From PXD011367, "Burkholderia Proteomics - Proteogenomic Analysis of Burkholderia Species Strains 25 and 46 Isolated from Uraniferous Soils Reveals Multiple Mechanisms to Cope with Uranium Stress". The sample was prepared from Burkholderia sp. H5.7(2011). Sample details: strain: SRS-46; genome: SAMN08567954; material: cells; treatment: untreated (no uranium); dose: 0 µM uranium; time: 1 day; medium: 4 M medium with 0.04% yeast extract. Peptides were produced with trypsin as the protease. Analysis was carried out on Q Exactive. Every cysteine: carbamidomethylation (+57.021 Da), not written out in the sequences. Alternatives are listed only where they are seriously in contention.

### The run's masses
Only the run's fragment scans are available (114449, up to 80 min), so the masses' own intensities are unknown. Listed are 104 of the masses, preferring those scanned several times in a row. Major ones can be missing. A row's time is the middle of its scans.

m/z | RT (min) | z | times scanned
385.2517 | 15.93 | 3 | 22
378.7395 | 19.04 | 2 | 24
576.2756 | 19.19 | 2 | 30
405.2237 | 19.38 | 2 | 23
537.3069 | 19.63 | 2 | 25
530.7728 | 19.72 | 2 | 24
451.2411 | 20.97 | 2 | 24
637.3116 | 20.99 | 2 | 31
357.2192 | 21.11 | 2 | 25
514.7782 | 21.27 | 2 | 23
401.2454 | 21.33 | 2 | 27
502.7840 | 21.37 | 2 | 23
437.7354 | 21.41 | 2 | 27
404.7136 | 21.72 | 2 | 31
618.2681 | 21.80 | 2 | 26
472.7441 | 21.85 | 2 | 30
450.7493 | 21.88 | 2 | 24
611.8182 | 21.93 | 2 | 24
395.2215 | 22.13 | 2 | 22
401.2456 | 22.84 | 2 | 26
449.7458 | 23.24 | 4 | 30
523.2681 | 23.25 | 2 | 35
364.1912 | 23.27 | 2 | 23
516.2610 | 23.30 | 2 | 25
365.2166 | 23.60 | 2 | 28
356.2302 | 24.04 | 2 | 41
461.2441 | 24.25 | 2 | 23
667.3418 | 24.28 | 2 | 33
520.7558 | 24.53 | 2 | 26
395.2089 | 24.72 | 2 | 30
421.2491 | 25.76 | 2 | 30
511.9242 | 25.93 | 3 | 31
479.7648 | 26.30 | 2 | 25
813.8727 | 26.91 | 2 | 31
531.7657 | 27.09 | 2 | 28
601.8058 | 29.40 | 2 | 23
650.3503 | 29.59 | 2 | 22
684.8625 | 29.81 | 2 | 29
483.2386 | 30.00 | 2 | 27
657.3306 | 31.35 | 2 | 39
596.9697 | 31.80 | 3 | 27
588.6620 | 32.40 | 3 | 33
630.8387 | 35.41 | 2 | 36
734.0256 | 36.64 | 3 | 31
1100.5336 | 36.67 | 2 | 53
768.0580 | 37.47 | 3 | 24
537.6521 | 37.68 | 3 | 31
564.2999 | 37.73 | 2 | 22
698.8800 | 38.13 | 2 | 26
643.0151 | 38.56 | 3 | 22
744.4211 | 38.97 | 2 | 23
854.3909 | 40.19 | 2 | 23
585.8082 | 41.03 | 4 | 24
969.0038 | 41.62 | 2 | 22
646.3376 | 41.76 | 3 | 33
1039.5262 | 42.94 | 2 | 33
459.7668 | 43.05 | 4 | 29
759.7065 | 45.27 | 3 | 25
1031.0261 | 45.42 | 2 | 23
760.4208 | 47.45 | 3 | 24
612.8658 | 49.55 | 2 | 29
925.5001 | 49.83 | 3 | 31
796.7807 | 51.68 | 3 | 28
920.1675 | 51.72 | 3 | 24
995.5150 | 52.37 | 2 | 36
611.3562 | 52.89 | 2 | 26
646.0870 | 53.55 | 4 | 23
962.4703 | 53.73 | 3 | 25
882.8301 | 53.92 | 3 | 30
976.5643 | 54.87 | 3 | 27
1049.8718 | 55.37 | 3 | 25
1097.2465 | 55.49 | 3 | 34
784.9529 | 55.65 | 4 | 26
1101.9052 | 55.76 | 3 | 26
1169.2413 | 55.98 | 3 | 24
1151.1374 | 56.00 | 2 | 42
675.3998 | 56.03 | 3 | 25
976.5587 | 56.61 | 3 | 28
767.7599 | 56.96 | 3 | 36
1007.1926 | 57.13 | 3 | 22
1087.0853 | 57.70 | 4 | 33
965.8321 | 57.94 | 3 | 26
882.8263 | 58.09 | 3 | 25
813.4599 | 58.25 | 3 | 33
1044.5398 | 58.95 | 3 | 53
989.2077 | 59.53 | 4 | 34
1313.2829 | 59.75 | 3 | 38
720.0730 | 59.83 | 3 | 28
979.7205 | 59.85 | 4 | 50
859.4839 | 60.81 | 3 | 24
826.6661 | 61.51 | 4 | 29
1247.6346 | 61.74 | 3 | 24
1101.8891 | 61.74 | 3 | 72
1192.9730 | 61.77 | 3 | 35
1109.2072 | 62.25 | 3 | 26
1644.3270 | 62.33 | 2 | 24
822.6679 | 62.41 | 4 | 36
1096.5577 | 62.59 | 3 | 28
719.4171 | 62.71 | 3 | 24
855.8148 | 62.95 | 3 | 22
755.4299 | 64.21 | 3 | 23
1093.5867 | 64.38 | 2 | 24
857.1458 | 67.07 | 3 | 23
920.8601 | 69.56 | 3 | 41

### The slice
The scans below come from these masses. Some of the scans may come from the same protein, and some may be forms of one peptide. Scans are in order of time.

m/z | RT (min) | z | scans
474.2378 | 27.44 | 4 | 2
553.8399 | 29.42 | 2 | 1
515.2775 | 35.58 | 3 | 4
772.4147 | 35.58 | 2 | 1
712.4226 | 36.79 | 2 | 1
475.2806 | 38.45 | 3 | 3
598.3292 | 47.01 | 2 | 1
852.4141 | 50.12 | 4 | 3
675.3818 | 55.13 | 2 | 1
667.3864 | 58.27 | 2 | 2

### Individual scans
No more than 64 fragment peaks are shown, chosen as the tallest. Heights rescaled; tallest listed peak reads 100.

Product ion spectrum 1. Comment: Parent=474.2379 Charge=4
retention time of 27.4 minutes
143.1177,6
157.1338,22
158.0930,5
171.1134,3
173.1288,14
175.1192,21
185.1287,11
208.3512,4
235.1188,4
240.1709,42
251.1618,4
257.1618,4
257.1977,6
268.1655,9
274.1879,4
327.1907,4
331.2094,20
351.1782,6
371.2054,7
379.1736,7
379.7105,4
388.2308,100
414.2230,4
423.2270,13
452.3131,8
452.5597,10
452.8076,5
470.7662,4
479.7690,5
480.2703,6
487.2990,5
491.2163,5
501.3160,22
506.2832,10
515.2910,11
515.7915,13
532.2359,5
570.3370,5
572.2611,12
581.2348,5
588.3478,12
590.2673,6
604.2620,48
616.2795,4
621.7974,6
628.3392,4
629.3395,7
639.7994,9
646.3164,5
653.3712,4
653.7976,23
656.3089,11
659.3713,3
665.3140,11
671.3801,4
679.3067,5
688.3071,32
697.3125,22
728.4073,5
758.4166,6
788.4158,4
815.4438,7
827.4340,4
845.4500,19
Top candidate: SGPHSDM[Oxidation]PRPEVSLGGVR - very strong, 99%
Source protein: DNA-binding response regulator (basR_6, A0A081V8M4, Burkholderia cepacia)
Annotated peaks: 143.1177 (internal LG-28), 158.0930 (y1-17), 171.1134 (internal LG), 175.1192 (y1), 235.1188 (internal PH), 251.1618 (y5^2), 257.1618 (y2-17), 274.1879 (y2), 331.2094 (y3), 351.1782 (a4), 371.2054 (y4-17), 379.1736 (b4), 388.2308 (y4), 491.2163 (b9^2), 501.3160 (y5), 570.3370 (y6-18), 581.2348 (b6), 588.3478 (y6), 604.2620 (b11^2), 653.7976 (b12^2), 688.3071 (b13-18^2), 697.3125 (b13^2)

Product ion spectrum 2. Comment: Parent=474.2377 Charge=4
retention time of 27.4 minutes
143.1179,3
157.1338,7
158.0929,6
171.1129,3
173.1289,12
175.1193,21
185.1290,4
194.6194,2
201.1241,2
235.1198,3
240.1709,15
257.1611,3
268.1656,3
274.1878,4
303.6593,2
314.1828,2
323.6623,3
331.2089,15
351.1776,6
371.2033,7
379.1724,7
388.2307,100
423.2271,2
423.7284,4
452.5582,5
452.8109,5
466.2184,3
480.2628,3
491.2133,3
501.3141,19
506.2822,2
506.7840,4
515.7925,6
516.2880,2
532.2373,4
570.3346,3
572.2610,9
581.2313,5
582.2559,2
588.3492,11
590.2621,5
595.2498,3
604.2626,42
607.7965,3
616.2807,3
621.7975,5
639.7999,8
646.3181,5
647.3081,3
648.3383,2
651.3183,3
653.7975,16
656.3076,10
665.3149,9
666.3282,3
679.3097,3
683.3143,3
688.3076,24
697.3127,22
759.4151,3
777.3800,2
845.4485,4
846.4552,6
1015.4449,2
The same precursor as scan 1 and at about the same time. Shared peaks include that scan's b12^2, b13^2, y1, y2, y3, y4, y5 and y6.
Top candidate: SGPHSDM[Oxidation]PRPEVSLGGVR - very strong, 99%
Source protein: DNA-binding response regulator (basR_6, A0A081V8M4, Burkholderia cepacia)
Annotated peaks: 143.1179 (internal LG-28), 158.0929 (y1-17), 171.1129 (internal LG), 173.1289 (internal SL-28), 175.1193 (y1), 194.6194 (y4^2), 201.1241 (internal SL), 235.1198 (internal PH), 257.1611 (y2-17), 274.1878 (y2), 314.1828 (y3-17), 331.2089 (y3), 351.1776 (a4), 371.2033 (y4-17), 379.1724 (b4), 388.2307 (y4), 491.2133 (b9^2), 501.3141 (y5), 570.3346 (y6-18), 581.2313 (b6), 588.3492 (y6), 604.2626 (b11^2), 653.7975 (b12^2), 688.3076 (b13-18^2), 697.3127 (b13^2)

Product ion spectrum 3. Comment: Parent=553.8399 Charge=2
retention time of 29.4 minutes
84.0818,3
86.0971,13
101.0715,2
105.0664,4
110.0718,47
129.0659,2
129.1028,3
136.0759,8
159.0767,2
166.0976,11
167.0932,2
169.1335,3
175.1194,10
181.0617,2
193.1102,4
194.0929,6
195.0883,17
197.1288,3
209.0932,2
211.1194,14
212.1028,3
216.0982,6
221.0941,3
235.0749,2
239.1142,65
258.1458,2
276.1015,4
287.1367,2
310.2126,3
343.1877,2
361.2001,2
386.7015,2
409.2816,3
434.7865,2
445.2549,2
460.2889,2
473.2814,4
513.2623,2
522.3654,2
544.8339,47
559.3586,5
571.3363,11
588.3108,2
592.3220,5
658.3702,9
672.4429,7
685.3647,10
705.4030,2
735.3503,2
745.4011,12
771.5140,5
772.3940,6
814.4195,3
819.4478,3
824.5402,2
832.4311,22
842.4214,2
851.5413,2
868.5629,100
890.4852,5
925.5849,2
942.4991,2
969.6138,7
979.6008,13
Top candidate: HTPVIVLTAR - very strong, 99%
Source protein: DNA-binding response regulator (basR_6, A0A081V8M4, Burkholderia cepacia)
Annotated peaks: 86.0971 (immonium L/I), 110.0718 (immonium H), 169.1335 (internal PV-28), 175.1194 (y1), 197.1288 (internal PV), 211.1194 (a2), 239.1142 (b2), 310.2126 (internal PVI), 409.2816 (internal PVIV), 434.7865 (y8^2), 460.2889 (y4), 522.3654 (internal PVIVL), 544.8339 (precursor-18^2), 559.3586 (y5), 672.4429 (y6), 771.5140 (y7), 851.5413 (y8-17), 868.5629 (y8), 969.6138 (y9)
Probably co-isolated: AGM[Oxidation]SSSPLWR [z=2] - 129.0659 (b2), 276.1015 (b3), 361.2001 (y2), 571.3363 (y4), 658.3702 (y5), 745.4011 (y6), 832.4311 (y7)

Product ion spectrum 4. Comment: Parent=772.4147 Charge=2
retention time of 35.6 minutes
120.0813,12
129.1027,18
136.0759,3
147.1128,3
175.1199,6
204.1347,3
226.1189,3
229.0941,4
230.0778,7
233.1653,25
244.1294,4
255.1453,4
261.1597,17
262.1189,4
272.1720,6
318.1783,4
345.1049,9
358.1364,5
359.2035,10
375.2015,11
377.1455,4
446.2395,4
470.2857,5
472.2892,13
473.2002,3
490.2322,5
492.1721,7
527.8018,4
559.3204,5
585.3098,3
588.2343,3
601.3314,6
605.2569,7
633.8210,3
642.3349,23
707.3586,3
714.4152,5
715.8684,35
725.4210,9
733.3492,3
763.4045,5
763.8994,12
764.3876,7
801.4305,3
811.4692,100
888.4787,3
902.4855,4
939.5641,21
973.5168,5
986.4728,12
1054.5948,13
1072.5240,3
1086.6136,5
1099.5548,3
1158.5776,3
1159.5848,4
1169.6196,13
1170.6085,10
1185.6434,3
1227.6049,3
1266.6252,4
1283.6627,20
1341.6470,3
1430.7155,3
Top candidate: IFNDDKPLELSPR - very strong, 99%
Source protein: DNA-binding response regulator (basR_6, A0A081V8M4, Burkholderia cepacia)
Annotated peaks: 120.0813 (immonium F), 175.1199 (y1), 230.0778 (internal ND), 233.1653 (a2), 244.1294 (internal DK), 255.1453 (y2-17), 261.1597 (b2), 262.1189 (internal FN), 272.1720 (y2), 345.1049 (internal NDD), 359.2035 (y3), 375.2015 (b3), 377.1455 (internal FND), 470.2857 (y8^2), 472.2892 (y4), 473.2002 (b4-17), 490.2322 (b4), 492.1721 (internal FNDD), 527.8018 (y9^2), 585.3098 (y10^2), 588.2343 (b5-17), 601.3314 (y5), 605.2569 (b5), 633.8210 (y11-17^2), 642.3349 (y11^2), 707.3586 (y12-17^2), 714.4152 (y6), 715.8684 (y12^2), 733.3492 (b6), 763.4045 (precursor-18^2), 763.8994 (precursor-17^2), 811.4692 (y7), 939.5641 (y8), 1054.5948 (y9), 1072.5240 (b9), 1169.6196 (y10), 1266.6252 (y11-17), 1283.6627 (y11)
Probably co-isolated: RGIVQGMEDIAGGGGK [z=2] - 147.1128 (y1), 204.1347 (y2), 318.1783 (y4), 446.2395 (y6), 559.3204 (y7), 986.4728 (b9), 1099.5548 (b10)

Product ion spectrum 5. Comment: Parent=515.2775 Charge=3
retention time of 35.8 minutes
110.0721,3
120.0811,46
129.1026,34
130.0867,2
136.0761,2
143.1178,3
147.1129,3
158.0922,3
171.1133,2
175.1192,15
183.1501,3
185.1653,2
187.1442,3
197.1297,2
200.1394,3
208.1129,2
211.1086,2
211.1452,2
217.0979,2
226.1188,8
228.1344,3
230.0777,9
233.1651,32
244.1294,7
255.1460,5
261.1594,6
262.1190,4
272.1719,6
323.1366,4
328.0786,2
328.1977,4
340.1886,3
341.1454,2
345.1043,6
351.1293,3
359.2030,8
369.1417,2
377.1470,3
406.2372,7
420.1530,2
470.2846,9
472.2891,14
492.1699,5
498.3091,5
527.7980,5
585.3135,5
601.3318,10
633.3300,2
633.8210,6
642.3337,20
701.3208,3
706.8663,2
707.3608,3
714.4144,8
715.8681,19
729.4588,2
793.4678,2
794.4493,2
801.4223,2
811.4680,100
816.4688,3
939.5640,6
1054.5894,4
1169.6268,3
Same neutral mass as scan 4, at another charge and at about the same time. Shared peaks include that scan's y8, y8^2, y9, y9^2, y10, y10^2, y11^2 and y12^2.
Top candidate: IFNDDKPLELSPR - very strong, 99%
Source protein: DNA-binding response regulator (basR_6, A0A081V8M4, Burkholderia cepacia)
Annotated peaks: 120.0811 (immonium F), 158.0922 (y1-17), 175.1192 (y1), 183.1501 (internal PL-28), 211.1452 (internal PL), 228.1344 (y4-17^2), 230.0777 (internal ND), 233.1651 (a2), 244.1294 (internal DK), 255.1460 (y2-17), 261.1594 (b2), 262.1190 (internal FN), 272.1719 (y2), 340.1886 (internal PLE), 345.1043 (internal NDD), 359.2030 (y3), 377.1470 (internal FND), 406.2372 (y7^2), 470.2846 (y8^2), 472.2891 (y4), 492.1699 (internal FNDD), 527.7980 (y9^2), 585.3135 (y10^2), 601.3318 (y5), 633.3300 (y11-18^2), 633.8210 (y11-17^2), 642.3337 (y11^2), 706.8663 (y12-18^2), 707.3608 (y12-17^2), 714.4144 (y6), 715.8681 (y12^2), 811.4680 (y7), 939.5640 (y8), 1054.5894 (y9), 1169.6268 (y10)

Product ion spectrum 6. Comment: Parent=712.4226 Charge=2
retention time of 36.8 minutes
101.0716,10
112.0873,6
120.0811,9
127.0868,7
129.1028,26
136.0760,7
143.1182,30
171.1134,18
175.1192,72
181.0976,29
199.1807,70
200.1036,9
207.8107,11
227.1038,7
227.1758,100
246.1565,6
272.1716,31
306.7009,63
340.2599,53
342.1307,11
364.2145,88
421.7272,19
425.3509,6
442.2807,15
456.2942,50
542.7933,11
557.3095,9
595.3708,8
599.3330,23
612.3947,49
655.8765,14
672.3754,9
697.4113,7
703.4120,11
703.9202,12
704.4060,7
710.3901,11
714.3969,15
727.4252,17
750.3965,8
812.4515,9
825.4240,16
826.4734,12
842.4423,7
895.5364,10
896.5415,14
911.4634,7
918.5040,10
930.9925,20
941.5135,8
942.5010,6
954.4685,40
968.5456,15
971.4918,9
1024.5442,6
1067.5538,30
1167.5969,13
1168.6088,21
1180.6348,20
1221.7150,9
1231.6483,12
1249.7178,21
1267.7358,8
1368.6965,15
Top candidate: LLLIEDDRPIAR - very strong, 99%
Source protein: DNA-binding response regulator (basR_6, A0A081V8M4, Burkholderia cepacia)
Annotated peaks: 112.0873 (immonium R-17), 175.1192 (y1), 199.1807 (a2), 227.1758 (b2), 246.1565 (y2), 340.2599 (b3), 364.2145 (y6^2), 421.7272 (y7^2), 456.2942 (y4), 542.7933 (y9^2), 595.3708 (y5-17), 599.3330 (y10^2), 612.3947 (y5), 655.8765 (y11^2), 697.4113 (b6), 703.4120 (precursor-18^2), 703.9202 (precursor-18^2 13C), 710.3901 (y6-17), 727.4252 (y6), 825.4240 (y7-17), 842.4423 (y7), 954.4685 (y8-17), 968.5456 (b8), 971.4918 (y8), 1067.5538 (y9-17), 1180.6348 (y10-17), 1221.7150 (a11), 1249.7178 (b11)

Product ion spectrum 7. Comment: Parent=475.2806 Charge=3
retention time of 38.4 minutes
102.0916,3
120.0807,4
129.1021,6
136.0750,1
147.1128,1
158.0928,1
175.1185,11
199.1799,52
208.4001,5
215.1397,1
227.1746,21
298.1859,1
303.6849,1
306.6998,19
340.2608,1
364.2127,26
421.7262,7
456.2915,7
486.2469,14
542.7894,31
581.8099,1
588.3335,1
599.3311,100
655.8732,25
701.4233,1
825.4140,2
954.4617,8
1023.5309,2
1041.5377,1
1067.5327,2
Same neutral mass as scan 6, in a different charge state, but 2 min later. The peaks in common include scan 6's b3, y1, y4, y6^2, y7^2, y9^2, y10^2 and y11^2.
Top candidate: LLLIEDDRPIAR - very strong, 99%
Source protein: DNA-binding response regulator (basR_6, A0A081V8M4, Burkholderia cepacia)
Annotated peaks: 158.0928 (y1-17), 175.1185 (y1), 199.1799 (a2), 227.1746 (b2), 298.1859 (y5-17^2), 306.6998 (y5^2), 340.2608 (b3), 364.2127 (y6^2), 421.7262 (y7^2), 456.2915 (y4), 486.2469 (y8^2), 542.7894 (y9^2), 599.3311 (y10^2), 655.8732 (y11^2), 825.4140 (y7-17), 954.4617 (y8-17)

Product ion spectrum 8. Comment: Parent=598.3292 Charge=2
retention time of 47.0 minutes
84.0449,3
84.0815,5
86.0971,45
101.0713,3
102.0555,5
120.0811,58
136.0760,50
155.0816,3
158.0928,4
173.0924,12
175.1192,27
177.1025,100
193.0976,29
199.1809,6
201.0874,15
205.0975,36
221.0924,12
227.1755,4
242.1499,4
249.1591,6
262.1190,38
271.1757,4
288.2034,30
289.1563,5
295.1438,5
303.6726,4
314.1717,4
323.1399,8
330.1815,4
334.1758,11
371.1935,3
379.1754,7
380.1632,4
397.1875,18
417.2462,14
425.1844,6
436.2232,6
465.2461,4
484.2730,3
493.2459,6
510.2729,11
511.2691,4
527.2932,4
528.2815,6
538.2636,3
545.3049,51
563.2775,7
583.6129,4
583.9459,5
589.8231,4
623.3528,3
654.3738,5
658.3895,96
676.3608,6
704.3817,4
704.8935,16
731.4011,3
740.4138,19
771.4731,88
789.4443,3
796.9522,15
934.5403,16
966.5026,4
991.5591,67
Top candidate: GFGYLLQEIR - very strong, 99%
Source protein: DNA-binding response regulator (basR_6, A0A081V8M4, Burkholderia cepacia)
Annotated peaks: 84.0449 (immonium E-18), 86.0971 (immonium L/I), 101.0713 (immonium Q), 102.0555 (immonium E), 120.0811 (immonium F), 136.0760 (immonium Y), 158.0928 (y1-17), 175.1192 (y1), 177.1025 (a2), 193.0976 (internal GY-28), 199.1809 (internal LL-28), 205.0975 (b2), 221.0924 (internal GY), 227.1755 (internal LL), 242.1499 (internal LQ), 262.1190 (b3), 271.1757 (y2-17), 288.2034 (y2), 334.1758 (internal GYL), 371.1935 (internal LQE), 397.1875 (a4), 417.2462 (y3), 425.1844 (b4), 510.2729 (a5), 527.2932 (y4-18), 528.2815 (y4-17), 538.2636 (b5), 545.3049 (y4), 658.3895 (y5), 771.4731 (y6), 934.5403 (y7), 991.5591 (y8)

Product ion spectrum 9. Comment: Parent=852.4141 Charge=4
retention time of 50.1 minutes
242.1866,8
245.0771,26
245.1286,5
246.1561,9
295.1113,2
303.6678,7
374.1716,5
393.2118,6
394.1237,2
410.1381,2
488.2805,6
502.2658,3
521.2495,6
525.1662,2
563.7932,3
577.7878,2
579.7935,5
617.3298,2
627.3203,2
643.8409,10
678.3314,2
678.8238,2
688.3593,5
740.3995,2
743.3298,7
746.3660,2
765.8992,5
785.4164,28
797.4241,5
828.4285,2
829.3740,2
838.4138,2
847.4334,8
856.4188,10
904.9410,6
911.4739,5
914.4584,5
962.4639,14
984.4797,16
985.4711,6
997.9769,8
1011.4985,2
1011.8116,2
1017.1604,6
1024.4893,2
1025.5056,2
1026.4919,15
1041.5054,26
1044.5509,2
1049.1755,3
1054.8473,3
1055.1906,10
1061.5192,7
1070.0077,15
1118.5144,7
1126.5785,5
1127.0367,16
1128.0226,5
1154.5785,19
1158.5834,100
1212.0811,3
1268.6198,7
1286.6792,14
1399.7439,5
Top candidate: DELNDRIQGLNSGADDYMLKPFEPAELEAR - very strong, 99%
Source protein: DNA-binding response regulator (basR_6, A0A081V8M4, Burkholderia cepacia)
Annotated peaks: 242.1866 (internal LK), 245.0771 (b2), 245.1286 (internal PF), 246.1561 (y2), 295.1113 (internal YM), 374.1716 (internal PFE), 393.2118 (y7^2), 394.1237 (internal DDY), 410.1381 (internal DYM), 488.2805 (y4), 502.2658 (internal KPFE), 521.2495 (b9^2), 525.1662 (internal DDYM), 577.7878 (b10^2), 579.7935 (y10^2), 617.3298 (y5), 643.8409 (y11^2), 678.3314 (b12^2), 688.3593 (y6), 743.3298 (b6), 765.8992 (y13^2), 785.4164 (y7), 838.4138 (b7-18), 847.4334 (y14^2), 856.4188 (b7), 904.9410 (y15^2), 914.4584 (y8), 962.4639 (y16^2), 984.4797 (b8), 997.9769 (y17^2), 1011.4985 (b27^3), 1017.1604 (y27^3), 1024.4893 (b9-17), 1026.4919 (y18^2), 1041.5054 (b9), 1054.8473 (y28^3), 1061.5192 (y9), 1070.0077 (y19^2), 1118.5144 (y20-17^2), 1126.5785 (a10), 1127.0367 (y20^2), 1154.5785 (b10), 1158.5834 (y10), 1212.0811 (y22^2), 1268.6198 (b11), 1286.6792 (y11), 1399.7439 (y12)

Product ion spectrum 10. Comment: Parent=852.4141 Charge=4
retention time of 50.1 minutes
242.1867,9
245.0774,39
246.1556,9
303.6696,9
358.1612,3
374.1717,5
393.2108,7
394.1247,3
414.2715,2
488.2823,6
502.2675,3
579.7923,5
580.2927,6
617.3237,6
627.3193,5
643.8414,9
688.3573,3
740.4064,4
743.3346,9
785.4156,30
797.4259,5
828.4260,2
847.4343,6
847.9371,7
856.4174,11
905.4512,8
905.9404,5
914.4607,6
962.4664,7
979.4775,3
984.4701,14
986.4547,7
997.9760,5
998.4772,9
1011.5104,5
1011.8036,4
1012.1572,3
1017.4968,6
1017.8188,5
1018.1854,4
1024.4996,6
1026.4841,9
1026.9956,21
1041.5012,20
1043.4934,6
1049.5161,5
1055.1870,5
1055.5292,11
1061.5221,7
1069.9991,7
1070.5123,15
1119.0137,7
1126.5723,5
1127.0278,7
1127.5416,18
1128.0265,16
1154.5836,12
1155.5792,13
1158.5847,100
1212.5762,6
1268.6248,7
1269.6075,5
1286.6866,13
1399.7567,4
Same precursor as scan 9 and at about the same time. Recurring here: that scan's y11^2, y12, y14^2, y16^2, y17^2, y18^2, y19^2 and y20^2.
Top candidate: DELNDRIQGLNSGADDYMLKPFEPAELEAR - very strong, 99%
Source protein: DNA-binding response regulator (basR_6, A0A081V8M4, Burkholderia cepacia)
Annotated peaks: 242.1867 (internal LK), 245.0774 (b2), 246.1556 (y2), 358.1612 (b3), 374.1717 (internal PFE), 393.2108 (y7^2), 394.1247 (internal DDY), 488.2823 (y4), 502.2675 (internal KPFE), 579.7923 (y10^2), 580.2927 (y10^2 13C), 617.3237 (y5), 643.8414 (y11^2), 688.3573 (y6), 743.3346 (b6), 785.4156 (y7), 828.4260 (a7), 847.4343 (y14^2), 847.9371 (y14^2 13C), 856.4174 (b7), 914.4607 (y8), 962.4664 (y16^2), 984.4701 (b8), 997.9760 (y17^2), 998.4772 (y17^2 13C), 1017.4968 (y18-18^2), 1026.4841 (y18^2), 1041.5012 (b9), 1061.5221 (y9), 1069.9991 (y19^2), 1127.0278 (y20^2), 1154.5836 (b10), 1155.5792 (b10 13C), 1158.5847 (y10), 1268.6248 (b11), 1286.6866 (y11), 1399.7567 (y12)

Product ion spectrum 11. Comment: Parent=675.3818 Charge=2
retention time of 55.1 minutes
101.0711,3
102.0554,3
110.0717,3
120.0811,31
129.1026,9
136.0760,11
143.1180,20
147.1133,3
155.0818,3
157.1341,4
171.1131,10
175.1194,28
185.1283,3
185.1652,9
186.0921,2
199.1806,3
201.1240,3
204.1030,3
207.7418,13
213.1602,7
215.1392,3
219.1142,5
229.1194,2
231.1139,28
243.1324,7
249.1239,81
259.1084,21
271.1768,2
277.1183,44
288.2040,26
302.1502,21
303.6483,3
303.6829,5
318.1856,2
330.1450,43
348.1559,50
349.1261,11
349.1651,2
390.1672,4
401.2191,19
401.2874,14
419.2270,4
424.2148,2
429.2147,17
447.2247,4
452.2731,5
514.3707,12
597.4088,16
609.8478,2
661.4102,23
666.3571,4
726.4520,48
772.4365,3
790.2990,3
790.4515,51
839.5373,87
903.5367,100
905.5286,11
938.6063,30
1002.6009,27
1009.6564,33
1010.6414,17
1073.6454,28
Top candidate: EFAVLEM[Oxidation]LLLR - very strong, 99%
Source protein: DNA-binding response regulator (basR_6, A0A081V8M4, Burkholderia cepacia)
Annotated peaks: 102.0554 (a1), 120.0811 (immonium F), 143.1180 (internal AV-28), 171.1131 (internal AV), 175.1194 (y1), 185.1652 (internal VL-28), 213.1602 (internal VL), 215.1392 (internal LE-28), 219.1142 (internal FA), 243.1324 (internal LE), 249.1239 (a2), 259.1084 (b2-18), 271.1768 (y2-17), 277.1183 (b2), 288.2040 (y2), 330.1450 (b3-18), 348.1559 (b3), 390.1672 (internal LEM[Oxidation]), 401.2874 (y3), 419.2270 (a4), 429.2147 (b4-18), 447.2247 (b4), 452.2731 (y7^2), 514.3707 (y4), 597.4088 (y5-64), 661.4102 (y5), 726.4520 (y6-64), 772.4365 (y6-18), 790.4515 (y6), 839.5373 (y7-64), 903.5367 (y7), 938.6063 (y8-64), 1002.6009 (y8), 1073.6454 (y9)

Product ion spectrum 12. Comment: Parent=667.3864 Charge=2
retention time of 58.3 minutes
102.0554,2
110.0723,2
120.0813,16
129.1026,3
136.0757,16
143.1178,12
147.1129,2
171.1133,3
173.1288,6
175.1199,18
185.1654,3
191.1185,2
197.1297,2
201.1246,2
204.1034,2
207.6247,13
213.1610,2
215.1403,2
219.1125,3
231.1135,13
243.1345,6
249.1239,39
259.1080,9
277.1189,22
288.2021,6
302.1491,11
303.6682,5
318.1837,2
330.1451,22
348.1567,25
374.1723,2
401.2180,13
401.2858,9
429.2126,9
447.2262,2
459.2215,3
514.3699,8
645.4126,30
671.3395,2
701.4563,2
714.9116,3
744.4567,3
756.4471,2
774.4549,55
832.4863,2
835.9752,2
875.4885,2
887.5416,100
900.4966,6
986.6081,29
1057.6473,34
Against scan 11, the neutral mass is about 15.99 Da lighter. The peaks in common include that scan's b2, b3, b4, y1, y2, y3 and y4. Moved by the same mass: scan 11's y5 to 645.4126, y6 to 774.4549, y7 to 887.5416, y8 to 986.6081, y9 to 1057.6473.
Top candidate: EFAVLEMLLLR - very strong, 99%
Source protein: DNA-binding response regulator (basR_6, A0A081V8M4, Burkholderia cepacia)
Annotated peaks: 102.0554 (a1), 120.0813 (immonium F), 143.1178 (internal AV-28), 171.1133 (internal AV), 175.1199 (y1), 185.1654 (internal VL-28), 191.1185 (internal FA-28), 213.1610 (internal VL), 215.1403 (internal LE-28), 219.1125 (internal FA), 243.1345 (internal LE), 249.1239 (a2), 259.1080 (b2-18), 277.1189 (b2), 288.2021 (y2), 318.1837 (internal FAV), 330.1451 (b3-18), 348.1567 (b3), 374.1723 (internal LEM), 401.2858 (y3), 429.2126 (b4-18), 447.2262 (b4), 514.3699 (y4), 645.4126 (y5), 671.3395 (b6-18), 756.4471 (y6-18), 774.4549 (y6), 887.5416 (y7), 986.6081 (y8), 1057.6473 (y9)

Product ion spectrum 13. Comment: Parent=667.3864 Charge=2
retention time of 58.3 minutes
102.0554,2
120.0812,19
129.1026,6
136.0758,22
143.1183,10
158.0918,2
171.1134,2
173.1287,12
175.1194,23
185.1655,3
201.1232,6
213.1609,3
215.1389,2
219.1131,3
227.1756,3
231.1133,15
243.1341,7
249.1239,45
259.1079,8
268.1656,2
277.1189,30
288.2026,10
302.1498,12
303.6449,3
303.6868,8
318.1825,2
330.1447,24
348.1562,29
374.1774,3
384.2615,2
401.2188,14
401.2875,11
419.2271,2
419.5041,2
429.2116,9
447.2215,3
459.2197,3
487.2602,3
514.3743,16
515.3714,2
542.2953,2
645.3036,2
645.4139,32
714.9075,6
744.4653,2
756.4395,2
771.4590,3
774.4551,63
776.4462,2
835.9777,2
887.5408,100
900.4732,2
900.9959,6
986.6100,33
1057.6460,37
Same precursor as scan 12 and at about the same time. Shared peaks include that scan's y2, y3, y4, y5, y6, y7, y8 and y9.
Top candidate: EFAVLEMLLLR - very strong, 99%
Source protein: DNA-binding response regulator (basR_6, A0A081V8M4, Burkholderia cepacia)
Annotated peaks: 102.0554 (a1), 120.0812 (immonium F), 143.1183 (internal AV-28), 158.0918 (y1-17), 171.1134 (internal AV), 175.1194 (y1), 185.1655 (internal VL-28), 213.1609 (internal VL), 215.1389 (internal LE-28), 219.1131 (internal FA), 227.1756 (internal LL), 243.1341 (internal LE), 249.1239 (a2), 259.1079 (b2-18), 277.1189 (b2), 288.2026 (y2), 318.1825 (internal FAV), 330.1447 (b3-18), 348.1562 (b3), 374.1774 (internal LEM), 384.2615 (y3-17), 401.2875 (y3), 419.2271 (a4), 429.2116 (b4-18), 447.2215 (b4), 487.2602 (internal LEML), 514.3743 (y4), 542.2953 (b5-18), 645.4139 (y5), 756.4395 (y6-18), 774.4551 (y6), 887.5408 (y7), 986.6100 (y8), 1057.6460 (y9)

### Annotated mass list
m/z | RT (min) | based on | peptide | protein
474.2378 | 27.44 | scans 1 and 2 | SGPHSDM[Oxidation]PRPEVSLGGVR | DNA-binding response regulator (A0A081V8M4)
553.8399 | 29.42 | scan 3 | HTPVIVLTAR | DNA-binding response regulator (A0A081V8M4)
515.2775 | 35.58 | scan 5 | IFNDDKPLELSPR | DNA-binding response regulator (A0A081V8M4)
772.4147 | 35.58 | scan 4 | IFNDDKPLELSPR | DNA-binding response regulator (A0A081V8M4)
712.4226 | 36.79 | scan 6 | LLLIEDDRPIAR | DNA-binding response regulator (A0A081V8M4)
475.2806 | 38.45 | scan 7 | LLLIEDDRPIAR | DNA-binding response regulator (A0A081V8M4)
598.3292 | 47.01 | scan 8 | GFGYLLQEIR | DNA-binding response regulator (A0A081V8M4)
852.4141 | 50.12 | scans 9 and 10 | DELNDRIQGLNSGADDYMLKPFEPAELEAR | DNA-binding response regulator (A0A081V8M4)
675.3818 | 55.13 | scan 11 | EFAVLEM[Oxidation]LLLR | DNA-binding response regulator (A0A081V8M4)
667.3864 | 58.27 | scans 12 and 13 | EFAVLEMLLLR | DNA-binding response regulator (A0A081V8M4)

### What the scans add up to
- Scans 1, 2, 3, 4, 5, 6, 7, 8, 9, 10, 11, 12 and 13: 7 peptides of DNA-binding response regulator (basR_6, A0A081V8M4, Burkholderia cepacia). These scans cover residues 3-14, 72-111, 119-136, 144-167 and 216-225 of its 230 residues.